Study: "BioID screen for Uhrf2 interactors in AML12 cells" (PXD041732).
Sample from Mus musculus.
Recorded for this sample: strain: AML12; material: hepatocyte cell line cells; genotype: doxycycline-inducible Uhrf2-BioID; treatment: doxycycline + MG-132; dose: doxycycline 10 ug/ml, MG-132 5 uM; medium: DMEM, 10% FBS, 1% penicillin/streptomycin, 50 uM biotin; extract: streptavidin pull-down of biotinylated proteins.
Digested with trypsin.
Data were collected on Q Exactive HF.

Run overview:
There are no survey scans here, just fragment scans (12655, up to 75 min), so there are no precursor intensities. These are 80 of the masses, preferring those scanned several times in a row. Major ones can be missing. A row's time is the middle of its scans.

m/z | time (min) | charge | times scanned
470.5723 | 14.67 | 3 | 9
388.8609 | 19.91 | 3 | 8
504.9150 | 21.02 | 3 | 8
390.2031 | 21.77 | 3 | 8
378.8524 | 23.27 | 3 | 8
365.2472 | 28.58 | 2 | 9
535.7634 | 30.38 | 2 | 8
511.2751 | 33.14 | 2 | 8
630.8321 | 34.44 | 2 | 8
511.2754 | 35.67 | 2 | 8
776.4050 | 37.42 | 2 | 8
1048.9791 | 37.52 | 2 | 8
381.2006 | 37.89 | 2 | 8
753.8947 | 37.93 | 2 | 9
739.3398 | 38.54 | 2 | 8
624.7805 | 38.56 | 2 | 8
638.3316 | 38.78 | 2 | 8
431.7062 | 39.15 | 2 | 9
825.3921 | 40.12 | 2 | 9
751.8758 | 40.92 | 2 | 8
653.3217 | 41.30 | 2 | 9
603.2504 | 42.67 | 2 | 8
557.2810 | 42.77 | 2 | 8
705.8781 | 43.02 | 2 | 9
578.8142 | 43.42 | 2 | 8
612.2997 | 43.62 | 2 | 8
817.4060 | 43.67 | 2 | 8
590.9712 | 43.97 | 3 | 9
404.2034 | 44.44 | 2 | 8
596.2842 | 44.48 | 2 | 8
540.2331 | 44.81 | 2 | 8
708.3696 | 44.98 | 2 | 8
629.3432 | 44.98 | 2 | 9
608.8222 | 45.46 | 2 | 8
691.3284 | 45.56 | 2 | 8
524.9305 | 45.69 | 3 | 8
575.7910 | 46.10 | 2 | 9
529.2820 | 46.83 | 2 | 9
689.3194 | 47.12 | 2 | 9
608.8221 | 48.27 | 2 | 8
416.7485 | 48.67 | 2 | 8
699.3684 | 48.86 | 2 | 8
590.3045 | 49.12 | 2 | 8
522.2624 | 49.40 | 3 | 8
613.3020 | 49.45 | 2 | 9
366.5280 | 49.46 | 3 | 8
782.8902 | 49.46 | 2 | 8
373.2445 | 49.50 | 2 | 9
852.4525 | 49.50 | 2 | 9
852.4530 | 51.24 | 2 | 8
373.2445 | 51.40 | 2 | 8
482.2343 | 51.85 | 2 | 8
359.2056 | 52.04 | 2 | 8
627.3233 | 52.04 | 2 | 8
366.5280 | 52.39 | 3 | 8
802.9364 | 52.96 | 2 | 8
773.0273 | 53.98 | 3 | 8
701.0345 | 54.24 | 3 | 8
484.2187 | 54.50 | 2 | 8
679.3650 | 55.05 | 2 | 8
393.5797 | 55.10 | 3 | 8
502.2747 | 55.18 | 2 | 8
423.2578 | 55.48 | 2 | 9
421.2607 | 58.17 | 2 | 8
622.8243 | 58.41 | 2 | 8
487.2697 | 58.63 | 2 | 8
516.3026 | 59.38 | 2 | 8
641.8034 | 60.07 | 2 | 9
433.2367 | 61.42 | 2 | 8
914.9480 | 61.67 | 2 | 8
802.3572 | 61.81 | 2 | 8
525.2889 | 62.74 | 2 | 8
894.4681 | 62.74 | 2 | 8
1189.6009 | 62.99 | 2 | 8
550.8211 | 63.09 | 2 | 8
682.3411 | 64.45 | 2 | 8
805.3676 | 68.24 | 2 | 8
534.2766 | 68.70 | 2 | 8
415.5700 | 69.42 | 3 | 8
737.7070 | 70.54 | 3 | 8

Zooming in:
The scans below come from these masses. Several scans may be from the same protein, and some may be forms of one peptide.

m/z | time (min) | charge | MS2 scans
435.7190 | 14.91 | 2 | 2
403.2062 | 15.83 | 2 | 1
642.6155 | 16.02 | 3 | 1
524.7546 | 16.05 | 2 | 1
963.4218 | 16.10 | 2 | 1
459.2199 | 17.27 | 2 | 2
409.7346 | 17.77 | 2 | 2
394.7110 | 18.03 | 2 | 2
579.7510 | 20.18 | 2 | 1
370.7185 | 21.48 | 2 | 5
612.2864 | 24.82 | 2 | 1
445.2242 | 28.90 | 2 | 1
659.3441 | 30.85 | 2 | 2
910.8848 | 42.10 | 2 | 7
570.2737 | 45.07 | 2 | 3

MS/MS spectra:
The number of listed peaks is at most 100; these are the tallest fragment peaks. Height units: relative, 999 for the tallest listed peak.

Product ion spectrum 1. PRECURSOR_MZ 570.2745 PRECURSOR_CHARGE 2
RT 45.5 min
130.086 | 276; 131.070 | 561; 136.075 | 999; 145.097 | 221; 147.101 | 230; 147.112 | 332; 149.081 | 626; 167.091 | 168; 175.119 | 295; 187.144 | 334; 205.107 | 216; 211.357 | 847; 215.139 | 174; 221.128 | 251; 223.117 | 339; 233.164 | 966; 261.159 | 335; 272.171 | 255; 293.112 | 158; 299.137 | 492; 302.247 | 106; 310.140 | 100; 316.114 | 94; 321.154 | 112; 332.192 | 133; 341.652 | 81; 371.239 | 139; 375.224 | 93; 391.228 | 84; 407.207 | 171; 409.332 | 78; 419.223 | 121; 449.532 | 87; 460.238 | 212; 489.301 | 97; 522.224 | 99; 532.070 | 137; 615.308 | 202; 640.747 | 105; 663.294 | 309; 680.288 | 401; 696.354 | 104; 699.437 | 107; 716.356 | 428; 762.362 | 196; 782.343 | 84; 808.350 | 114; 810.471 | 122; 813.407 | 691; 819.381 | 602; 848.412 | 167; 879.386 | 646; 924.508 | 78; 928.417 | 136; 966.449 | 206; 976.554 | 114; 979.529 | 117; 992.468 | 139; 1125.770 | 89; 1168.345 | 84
Marked peaks: 147.11 y1 +K; 522.22 y4 +MED; 680.29 y6 +GT; 808.35 y7 +Q; 879.39 y8 +A; 992.47 y9 +L; 261.16 b2 +FL; 332.19 b3 +A; 130.09 y1-NH3; 233.16 a2
Peptide call: FLAQGTMEDK
Probability: 0.99
Looks chimeric with: YYPTEDVPR (2+, m/z 570.27): 175.12 y1; 272.17 y2; 371.24 y3; 615.31 y5; 716.36 y6; 813.41 y7

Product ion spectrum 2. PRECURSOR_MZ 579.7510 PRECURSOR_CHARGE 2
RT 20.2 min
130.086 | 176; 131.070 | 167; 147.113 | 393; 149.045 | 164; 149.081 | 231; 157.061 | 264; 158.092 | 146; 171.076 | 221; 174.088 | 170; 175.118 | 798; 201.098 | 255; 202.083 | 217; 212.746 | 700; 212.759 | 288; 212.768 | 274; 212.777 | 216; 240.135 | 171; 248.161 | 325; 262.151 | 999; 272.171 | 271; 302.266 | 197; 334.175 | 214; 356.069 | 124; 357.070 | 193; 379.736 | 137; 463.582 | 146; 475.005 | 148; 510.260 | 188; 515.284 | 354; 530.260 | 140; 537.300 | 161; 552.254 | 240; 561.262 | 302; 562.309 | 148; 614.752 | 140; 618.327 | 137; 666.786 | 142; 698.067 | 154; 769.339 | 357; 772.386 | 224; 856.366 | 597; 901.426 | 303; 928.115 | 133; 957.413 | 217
Marked peaks: 147.11 y1 +K; 248.16 y2 +T; 510.26 y4 +FD; 769.34 y7 +GSD; 856.37 y8 +S; 957.41 y9 +T; 202.08 b2 +NS; 130.09 y1-NH3; 174.09 a2
Peptide call: NSTSGSDFDTK
Probability: 0.99

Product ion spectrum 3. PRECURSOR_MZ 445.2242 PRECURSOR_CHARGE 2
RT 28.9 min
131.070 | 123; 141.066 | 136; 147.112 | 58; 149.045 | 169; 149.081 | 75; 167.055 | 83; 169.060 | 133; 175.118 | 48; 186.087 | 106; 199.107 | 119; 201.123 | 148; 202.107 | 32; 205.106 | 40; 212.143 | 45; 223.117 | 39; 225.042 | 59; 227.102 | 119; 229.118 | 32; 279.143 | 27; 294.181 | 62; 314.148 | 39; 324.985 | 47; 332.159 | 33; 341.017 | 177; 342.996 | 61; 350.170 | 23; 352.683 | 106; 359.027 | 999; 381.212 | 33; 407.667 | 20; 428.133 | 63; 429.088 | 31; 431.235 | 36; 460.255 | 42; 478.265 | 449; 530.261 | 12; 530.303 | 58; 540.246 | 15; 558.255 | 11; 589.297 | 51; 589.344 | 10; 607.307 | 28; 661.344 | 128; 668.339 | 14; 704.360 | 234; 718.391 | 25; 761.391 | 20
Marked peaks: 147.11 y1 +K; 294.18 y2 +F; 381.21 y3 +S; 478.27 y4 +P; 607.31 y5 +E; 704.36 y6 +P; 352.68 y6++; 186.09 b2 +AN; 460.26 y4-H2O; 589.30 y5-H2O; 169.06 b2-NH3; 314.15 PSF-H2O internal; 332.16 PSF internal; 558.26 PEPSF internal
Peptide call: ANPEPSFK
Probability: 0.99

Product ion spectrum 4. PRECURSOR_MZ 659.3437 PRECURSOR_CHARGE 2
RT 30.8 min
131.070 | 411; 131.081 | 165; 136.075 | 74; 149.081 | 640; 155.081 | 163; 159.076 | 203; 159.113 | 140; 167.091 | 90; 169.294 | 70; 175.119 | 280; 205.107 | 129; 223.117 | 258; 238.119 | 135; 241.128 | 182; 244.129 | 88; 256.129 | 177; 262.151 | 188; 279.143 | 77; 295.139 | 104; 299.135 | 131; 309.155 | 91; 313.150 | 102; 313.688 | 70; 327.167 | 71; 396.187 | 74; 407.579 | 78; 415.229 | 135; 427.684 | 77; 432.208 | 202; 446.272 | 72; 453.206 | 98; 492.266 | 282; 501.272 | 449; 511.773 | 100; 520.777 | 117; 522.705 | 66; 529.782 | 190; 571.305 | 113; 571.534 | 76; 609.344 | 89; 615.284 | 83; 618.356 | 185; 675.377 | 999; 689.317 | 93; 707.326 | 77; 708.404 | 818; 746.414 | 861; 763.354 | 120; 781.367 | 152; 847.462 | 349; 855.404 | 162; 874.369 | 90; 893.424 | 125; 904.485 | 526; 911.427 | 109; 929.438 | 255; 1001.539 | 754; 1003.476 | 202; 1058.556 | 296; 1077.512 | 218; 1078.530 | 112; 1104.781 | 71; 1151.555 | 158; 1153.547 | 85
Marked peaks: 175.12 y1 +R; 262.15 y2 +S; 618.36 y6; 675.38 y7 +G; 746.41 y8 +A; 847.46 y9 +T; 904.49 y10 +G; 1001.54 y11 +P; 501.27 y11++; 1058.56 y12 +G; 529.78 y12++; 159.08 b2 +SA; 415.23 y9-H2O++; 492.27 y11-H2O++; 520.78 y12-H2O++; 571.31 y13-H2O++; 299.14 b4-H2O; 396.19 b5-H2O; 453.21 b6-H2O; 131.08 a2; 155.08 GP internal; 238.12 TGP-H2O internal; 244.13 GSV internal; 256.13 TGP internal; 313.15 TGPG internal; 327.17 ATGP internal
Peptide call: SATGPGTAGGSVISR
Probability: 0.99

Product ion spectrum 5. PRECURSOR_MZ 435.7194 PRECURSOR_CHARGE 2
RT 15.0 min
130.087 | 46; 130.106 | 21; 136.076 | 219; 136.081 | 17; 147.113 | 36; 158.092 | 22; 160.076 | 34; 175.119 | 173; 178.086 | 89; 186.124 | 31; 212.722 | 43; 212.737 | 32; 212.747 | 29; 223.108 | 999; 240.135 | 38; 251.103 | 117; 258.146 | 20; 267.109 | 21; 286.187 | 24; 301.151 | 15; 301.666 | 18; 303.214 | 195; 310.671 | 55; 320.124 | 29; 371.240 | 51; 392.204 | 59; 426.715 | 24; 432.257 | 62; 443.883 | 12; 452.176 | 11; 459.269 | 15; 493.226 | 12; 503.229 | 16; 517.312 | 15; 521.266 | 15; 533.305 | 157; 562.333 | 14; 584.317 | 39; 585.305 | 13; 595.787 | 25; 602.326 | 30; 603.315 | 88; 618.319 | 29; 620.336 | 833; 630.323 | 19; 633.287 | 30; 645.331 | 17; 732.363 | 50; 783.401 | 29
Marked peaks: 175.12 y1 +R; 303.21 y2 +K; 432.26 y3 +E; 533.31 y4 +T; 620.34 y5 +S; 310.67 y5++; 783.40 y6 +Y; 392.20 y6++; 251.10 b2 +SY; 158.09 y1-NH3; 286.19 y2-NH3; 602.33 y5-H2O; 603.32 y5-NH3; 301.67 y5-H2O++; 320.12 b3-H2O; 223.11 a2; 426.72 precursor-H2O++; 240.14 EK-H2O internal; 258.15 EK internal; 136.08 Y immonium
Peptide call: SYSTEKR
Probability: 0.99

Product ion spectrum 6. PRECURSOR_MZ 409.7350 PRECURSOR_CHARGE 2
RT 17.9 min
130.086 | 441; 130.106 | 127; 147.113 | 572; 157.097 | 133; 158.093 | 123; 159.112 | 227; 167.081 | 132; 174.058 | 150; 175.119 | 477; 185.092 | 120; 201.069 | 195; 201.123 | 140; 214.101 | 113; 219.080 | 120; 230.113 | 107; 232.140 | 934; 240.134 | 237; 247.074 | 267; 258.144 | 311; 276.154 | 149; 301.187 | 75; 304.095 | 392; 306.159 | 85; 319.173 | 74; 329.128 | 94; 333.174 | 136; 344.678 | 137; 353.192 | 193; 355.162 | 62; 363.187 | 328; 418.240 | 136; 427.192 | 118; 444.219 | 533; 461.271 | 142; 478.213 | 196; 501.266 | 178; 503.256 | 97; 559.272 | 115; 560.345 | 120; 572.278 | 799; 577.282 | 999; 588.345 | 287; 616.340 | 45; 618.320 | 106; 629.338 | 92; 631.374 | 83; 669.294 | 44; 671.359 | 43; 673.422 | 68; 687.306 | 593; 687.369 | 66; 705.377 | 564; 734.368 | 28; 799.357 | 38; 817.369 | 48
Marked peaks: 147.11 y1 +K; 276.15 y2 +E; 363.19 y3 +S; 478.21 y4 +D; 577.28 y5 +V; 705.38 y6 +K; 353.19 y6++; 130.09 y1-NH3; 258.14 y2-H2O; 559.27 y5-H2O; 687.37 y6-H2O; 344.68 y6-NH3++
Peptide call: IKVDSEK
Probability: 0.99
Looks chimeric with: MDGAPDGR (2+, m/z 409.68): 175.12 y1; 232.14 y2; 247.07 b2; 304.10 b3; 444.22 y4; 572.28 y6; 687.31 y7

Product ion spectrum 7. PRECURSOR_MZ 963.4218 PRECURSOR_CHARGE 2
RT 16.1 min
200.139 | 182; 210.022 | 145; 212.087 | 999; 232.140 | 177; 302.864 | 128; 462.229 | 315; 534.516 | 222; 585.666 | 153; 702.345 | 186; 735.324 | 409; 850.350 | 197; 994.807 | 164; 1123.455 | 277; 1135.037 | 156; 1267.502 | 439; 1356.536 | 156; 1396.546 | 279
Marked peaks: 232.14 y2 +GR; 462.23 y4 +TE; 735.32 y7 +TGD; 850.35 y8 +D; 1123.46 y11 +SAD; 1267.50 y13 +GS; 1396.55 y14 +E; 200.14 b2 +AK
Peptide call: AKTTQEGSSADDTGDTEGR
Probability: 0.90

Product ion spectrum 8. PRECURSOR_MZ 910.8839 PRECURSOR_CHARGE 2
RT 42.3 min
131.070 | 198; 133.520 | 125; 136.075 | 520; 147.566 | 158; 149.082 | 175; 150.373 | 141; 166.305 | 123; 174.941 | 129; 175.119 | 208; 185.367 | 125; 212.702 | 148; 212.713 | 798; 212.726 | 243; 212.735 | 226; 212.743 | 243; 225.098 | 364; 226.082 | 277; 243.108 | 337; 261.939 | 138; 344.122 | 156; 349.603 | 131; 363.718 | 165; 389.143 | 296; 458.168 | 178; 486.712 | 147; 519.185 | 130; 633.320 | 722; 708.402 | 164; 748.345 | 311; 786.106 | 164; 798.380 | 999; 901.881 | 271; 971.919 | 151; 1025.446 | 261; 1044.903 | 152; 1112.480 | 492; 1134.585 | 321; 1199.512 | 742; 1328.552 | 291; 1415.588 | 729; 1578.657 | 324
Marked peaks: 175.12 y1 +R; 633.32 y5; 748.35 y6 +D; 1025.45 y8 +NY; 1112.48 y9 +S; 1199.51 y10 +S; 1328.55 y11 +E; 1415.59 y12 +S; 1578.66 y13 +Y; 243.11 b2 +QN; 225.10 b2-H2O; 226.08 b2-NH3; 389.14 b3-NH3; 901.88 precursor-H2O++; 136.08 Y immonium
Peptide call: QNYSESSNYDSELER
Probability: 0.99

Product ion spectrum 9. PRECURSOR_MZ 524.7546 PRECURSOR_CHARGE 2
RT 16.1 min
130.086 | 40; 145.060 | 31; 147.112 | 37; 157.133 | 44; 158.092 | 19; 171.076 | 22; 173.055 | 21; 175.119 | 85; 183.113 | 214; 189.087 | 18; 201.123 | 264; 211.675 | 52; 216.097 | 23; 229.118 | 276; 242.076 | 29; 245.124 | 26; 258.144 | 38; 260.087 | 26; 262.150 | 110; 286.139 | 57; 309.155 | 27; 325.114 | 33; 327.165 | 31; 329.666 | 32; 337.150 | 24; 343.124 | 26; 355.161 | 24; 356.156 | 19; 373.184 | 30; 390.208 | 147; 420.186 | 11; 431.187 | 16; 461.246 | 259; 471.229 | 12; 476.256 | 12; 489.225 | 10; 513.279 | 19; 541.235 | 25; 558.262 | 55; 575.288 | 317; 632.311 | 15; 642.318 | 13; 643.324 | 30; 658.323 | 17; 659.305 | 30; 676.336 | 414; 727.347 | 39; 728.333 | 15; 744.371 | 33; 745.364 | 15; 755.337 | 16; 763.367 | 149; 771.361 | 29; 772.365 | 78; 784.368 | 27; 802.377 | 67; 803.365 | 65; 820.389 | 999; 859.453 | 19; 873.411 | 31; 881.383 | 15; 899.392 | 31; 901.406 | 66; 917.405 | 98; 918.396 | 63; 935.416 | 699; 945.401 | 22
Marked peaks: 175.12 y1 +R; 262.15 y2 +S; 390.21 y3 +Q; 461.25 y4 +A; 575.29 y5 +N; 676.34 y6 +T; 763.37 y7 +S; 820.39 y8 +G; 935.42 y9 +D; 229.12 b2 +LD; 286.14 b3 +G; 659.31 b7; 158.09 y1-NH3; 245.12 y2-NH3; 373.18 y3-NH3; 558.26 y5-NH3; 658.32 y6-H2O; 329.67 y6-H2O++; 745.36 y7-H2O; 802.38 y8-H2O; 803.37 y8-NH3; 917.41 y9-H2O; 918.40 y9-NH3; 355.16 b4-H2O; 201.12 a2; 258.14 a3; 145.06 GS internal; 171.08 ST-H2O internal; 173.06 DG internal; 189.09 ST internal; 216.10 TN internal; 242.08 DGS-H2O internal; 260.09 DGS internal
Peptide call: LDGSTNAQSR
Probability: 0.99

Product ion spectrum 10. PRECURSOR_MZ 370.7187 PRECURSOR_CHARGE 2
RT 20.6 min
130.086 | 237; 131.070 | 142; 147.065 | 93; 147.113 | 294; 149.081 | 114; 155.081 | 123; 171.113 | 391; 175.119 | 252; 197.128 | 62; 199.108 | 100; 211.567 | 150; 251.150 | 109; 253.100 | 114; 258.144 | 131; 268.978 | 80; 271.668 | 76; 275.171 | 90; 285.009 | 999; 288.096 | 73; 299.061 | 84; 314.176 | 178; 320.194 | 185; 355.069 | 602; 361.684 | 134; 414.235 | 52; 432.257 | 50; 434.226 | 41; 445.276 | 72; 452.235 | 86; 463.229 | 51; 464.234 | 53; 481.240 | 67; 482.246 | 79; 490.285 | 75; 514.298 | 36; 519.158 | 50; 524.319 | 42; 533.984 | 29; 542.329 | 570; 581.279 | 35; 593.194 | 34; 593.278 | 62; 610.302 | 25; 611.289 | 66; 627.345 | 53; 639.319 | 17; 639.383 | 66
Marked peaks: 147.11 y1 +K; 275.17 y2 +Q; 445.28 y4 +GI; 542.33 y5 +P; 271.67 y5++; 639.38 y6 +P; 320.19 y6++; 199.11 b2 +TP; 130.09 y1-NH3; 258.14 y2-NH3; 171.11 a2
Peptide call: TPPGIQK
Probability: 0.98

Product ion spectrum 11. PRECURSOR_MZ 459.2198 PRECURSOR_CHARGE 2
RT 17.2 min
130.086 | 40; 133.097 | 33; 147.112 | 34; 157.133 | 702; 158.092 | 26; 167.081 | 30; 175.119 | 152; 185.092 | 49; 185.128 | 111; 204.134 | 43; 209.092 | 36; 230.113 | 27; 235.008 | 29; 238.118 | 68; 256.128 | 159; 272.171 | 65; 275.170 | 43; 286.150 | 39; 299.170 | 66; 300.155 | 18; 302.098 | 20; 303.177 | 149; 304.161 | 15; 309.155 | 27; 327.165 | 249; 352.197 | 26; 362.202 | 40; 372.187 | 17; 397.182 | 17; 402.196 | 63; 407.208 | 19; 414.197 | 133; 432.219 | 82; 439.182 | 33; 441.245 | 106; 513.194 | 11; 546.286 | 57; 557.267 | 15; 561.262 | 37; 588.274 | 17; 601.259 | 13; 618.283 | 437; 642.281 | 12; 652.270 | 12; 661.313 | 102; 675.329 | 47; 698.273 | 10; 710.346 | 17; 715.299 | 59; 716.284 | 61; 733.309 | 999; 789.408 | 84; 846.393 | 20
Marked peaks: 175.12 y1 +R; 303.18 y2 +Q; 432.22 y3 +E; 561.26 y4 +E; 618.28 y5 +G; 733.31 y6 +D; 846.39 y7 +I; 185.13 b2 +AI; 300.16 b3 +D; 158.09 y1-NH3; 286.15 y2-NH3; 601.26 y5-NH3; 715.30 y6-H2O; 716.28 y6-NH3; 157.13 a2; 302.10 DGE internal
Peptide call: AIDGEEQR
Probability: 0.99

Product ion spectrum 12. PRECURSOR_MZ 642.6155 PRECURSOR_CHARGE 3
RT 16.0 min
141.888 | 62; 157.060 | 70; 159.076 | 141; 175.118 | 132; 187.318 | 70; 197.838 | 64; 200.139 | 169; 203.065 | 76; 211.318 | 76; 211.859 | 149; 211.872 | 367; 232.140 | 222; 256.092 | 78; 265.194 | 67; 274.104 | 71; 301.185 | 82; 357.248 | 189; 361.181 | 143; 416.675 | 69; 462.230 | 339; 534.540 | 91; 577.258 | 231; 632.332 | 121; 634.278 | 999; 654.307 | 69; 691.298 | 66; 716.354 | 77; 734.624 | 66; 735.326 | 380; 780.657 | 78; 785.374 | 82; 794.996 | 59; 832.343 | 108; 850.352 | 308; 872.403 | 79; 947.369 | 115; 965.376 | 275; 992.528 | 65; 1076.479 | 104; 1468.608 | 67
Same neutral mass as scan 7, in a different charge state and at about the same time. Shared peaks include scan 7's b2, y2, y4, y7 and y8.
Marked peaks: 175.12 y1 +R; 232.14 y2 +G; 361.18 y3 +E; 462.23 y4 +T; 577.26 y5 +D; 634.28 y6 +G; 735.33 y7 +T; 850.35 y8 +D; 965.38 y9 +D; 200.14 b2 +AK; 301.19 b3 +T; 716.35 b7; 1076.48 b11; 832.34 y8-H2O; 416.68 y8-H2O++; 947.37 y9-H2O; 785.37 b8-H2O; 872.40 b9-H2O; 159.08 SA internal; 256.09 EGS-H2O internal; 274.10 EGS internal
Peptide call: AKTTQEGSSADDTGDTEGR
Probability: 0.99

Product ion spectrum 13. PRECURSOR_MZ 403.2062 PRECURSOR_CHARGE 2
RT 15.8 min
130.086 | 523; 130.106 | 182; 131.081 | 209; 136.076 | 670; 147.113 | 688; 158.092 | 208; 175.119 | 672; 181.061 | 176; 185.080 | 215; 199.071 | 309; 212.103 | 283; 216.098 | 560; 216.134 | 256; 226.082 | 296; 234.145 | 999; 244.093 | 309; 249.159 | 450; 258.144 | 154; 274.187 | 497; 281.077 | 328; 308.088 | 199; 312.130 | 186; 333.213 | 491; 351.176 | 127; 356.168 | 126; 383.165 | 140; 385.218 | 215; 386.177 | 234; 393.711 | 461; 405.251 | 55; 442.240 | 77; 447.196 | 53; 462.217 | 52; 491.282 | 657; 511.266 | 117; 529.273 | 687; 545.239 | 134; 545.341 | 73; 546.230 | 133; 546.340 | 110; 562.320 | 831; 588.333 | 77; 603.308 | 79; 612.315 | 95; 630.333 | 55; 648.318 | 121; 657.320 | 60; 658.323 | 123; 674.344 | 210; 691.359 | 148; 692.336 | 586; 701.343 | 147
Marked peaks: 147.11 y1 +K; 234.15 y2 +S; 333.21 y3 +V; 491.28 y5 +SA; 562.32 y6 +A; 691.36 y7 +E; 244.09 b2 +NE; 130.09 y1-NH3; 216.13 y2-H2O; 226.08 b2-H2O; 216.10 a2; 258.14 SAV internal
Peptide call: NEASAVSK
Probability: 0.99

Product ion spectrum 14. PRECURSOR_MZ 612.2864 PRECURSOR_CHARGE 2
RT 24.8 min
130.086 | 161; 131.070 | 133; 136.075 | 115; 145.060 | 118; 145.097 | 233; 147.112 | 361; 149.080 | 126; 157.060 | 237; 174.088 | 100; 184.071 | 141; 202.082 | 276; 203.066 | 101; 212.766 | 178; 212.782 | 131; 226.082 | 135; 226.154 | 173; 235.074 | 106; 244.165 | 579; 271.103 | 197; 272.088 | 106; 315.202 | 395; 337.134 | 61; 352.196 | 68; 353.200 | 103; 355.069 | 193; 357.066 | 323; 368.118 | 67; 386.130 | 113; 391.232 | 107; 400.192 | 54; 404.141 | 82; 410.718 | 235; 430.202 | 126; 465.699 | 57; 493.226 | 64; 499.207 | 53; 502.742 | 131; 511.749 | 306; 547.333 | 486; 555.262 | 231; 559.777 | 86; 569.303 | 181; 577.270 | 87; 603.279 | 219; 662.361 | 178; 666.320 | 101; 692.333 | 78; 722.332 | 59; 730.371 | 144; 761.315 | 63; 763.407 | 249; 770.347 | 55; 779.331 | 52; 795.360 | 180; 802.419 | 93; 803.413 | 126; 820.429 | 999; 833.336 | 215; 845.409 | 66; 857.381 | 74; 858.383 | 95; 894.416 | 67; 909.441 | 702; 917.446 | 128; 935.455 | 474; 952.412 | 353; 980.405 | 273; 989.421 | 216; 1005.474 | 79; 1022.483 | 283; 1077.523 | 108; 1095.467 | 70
Marked peaks: 147.11 y1 +K; 244.17 y2 +P; 391.23 y3 +F; 547.33 y4 +R; 662.36 y5 +D; 763.41 y6 +T; 820.43 y7 +G; 410.72 y7++; 935.46 y8 +D; 1022.48 y9 +S; 511.75 y9++; 555.26 y10++ +S; 202.08 b3 +GGS; 404.14 b5 +SD; 833.34 b9; 980.41 b10 +F; 130.09 y1-NH3; 226.15 y2-H2O; 802.42 y7-H2O; 917.45 y8-H2O; 502.74 y9-H2O++; 184.07 b3-H2O; 271.10 b4-H2O; 386.13 b5-H2O; 174.09 a3; 952.41 a10; 603.28 precursor-H2O++; 145.06 GS internal; 203.07 SD internal; 430.20 GTDR internal
Peptide call: GGSSDGTDRFPK
Probability: 0.99

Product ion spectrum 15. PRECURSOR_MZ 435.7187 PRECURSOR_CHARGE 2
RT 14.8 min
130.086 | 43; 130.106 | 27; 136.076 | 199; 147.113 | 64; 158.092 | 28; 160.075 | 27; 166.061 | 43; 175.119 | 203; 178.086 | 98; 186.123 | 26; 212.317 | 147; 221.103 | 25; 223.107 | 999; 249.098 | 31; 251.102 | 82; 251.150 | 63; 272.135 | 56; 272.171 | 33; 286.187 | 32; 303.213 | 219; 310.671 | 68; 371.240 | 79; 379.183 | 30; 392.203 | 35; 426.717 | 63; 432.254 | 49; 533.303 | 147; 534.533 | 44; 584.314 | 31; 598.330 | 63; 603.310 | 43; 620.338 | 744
Same precursor as scan 5 and at about the same time. The peaks in common include that scan's b2, y1, y2, y3, y4, y5, y5++ and y6++.
Marked peaks: 175.12 y1 +R; 303.21 y2 +K; 432.25 y3 +E; 533.30 y4 +T; 620.34 y5 +S; 310.67 y5++; 392.20 y6++ +Y; 251.10 b2 +SY; 158.09 y1-NH3; 286.19 y2-NH3; 603.31 y5-NH3; 223.11 a2; 426.72 precursor-H2O++; 136.08 Y immonium
Peptide call: SYSTEKR
Probability: 0.99

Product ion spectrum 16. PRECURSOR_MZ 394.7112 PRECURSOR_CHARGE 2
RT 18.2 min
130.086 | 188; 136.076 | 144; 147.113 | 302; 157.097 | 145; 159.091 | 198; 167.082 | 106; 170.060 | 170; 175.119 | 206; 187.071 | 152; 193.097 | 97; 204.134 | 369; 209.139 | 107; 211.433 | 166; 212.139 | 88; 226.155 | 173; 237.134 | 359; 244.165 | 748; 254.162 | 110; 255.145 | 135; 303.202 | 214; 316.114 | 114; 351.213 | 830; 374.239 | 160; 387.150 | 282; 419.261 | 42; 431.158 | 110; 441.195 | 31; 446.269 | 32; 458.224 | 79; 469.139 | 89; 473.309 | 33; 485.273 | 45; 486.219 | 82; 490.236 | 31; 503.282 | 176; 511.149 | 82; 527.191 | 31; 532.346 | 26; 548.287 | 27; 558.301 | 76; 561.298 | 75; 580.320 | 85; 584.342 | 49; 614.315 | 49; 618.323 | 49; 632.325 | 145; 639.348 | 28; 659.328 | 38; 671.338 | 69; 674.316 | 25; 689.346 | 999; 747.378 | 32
Marked peaks: 147.11 y1 +K; 204.13 y2 +G; 303.20 y3 +V; 374.24 y4 +A; 503.28 y5 +E; 632.33 y6 +E; 689.35 y7 +G; 157.10 b2 +VG; 486.22 b5 +EEA; 130.09 y1-NH3; 485.27 y5-H2O; 614.32 y6-H2O; 671.34 y7-H2O; 458.22 a5; 316.11 GEE internal; 387.15 GEEA internal
Peptide call: VGEEAVGK
Probability: 0.99

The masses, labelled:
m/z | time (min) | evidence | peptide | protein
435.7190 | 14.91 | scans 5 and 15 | SYSTEKR | Atrx
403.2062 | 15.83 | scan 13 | NEASAVSK | Atrx
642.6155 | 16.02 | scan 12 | AKTTQEGSSADDTGDTEGR | Atrx
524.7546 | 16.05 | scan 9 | LDGSTNAQSR | Atrx
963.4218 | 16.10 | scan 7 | AKTTQEGSSADDTGDTEGR | Atrx
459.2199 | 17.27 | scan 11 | AIDGEEQR | Atrx
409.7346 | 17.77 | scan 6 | IKVDSEK | Atrx
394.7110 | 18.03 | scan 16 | VGEEAVGK | Znf687
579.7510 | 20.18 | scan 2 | NSTSGSDFDTK | Atrx
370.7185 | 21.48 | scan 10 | TPPGIQK | Bcor
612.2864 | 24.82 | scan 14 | GGSSDGTDRFPK | Atrx
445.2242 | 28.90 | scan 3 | ANPEPSFK | Bcor
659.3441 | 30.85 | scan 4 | SATGPGTAGGSVISR | Znf687
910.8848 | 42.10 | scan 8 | QNYSESSNYDSELER | Atrx
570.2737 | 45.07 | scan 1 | FLAQGTMEDK | Atrx

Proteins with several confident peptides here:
- Scans 1, 2, 5, 6, 7, 8, 9, 11, 12, 13, 14 and 15: 10 peptides of Transcriptional regulator ATRX (Atrx, Q61687). These scans cover residues 297-303, 450-456, 469-476, 765-775, 791-805, 847-865, 938-949, 1711-1718, 2069-2078 and 2148-2157 of its 2476 residues.
- Scans 3 and 10: 2 peptides of BCL-6 corepressor (Bcor, Q8CGN4). These scans cover residues 151-157 and 621-628 of its 1759 residues.
- Scans 4 and 16: 2 peptides of Zinc finger protein 687 (Znf687, Q9D2D7). These scans cover residues 478-492 and 886-893 of its 1237 residues.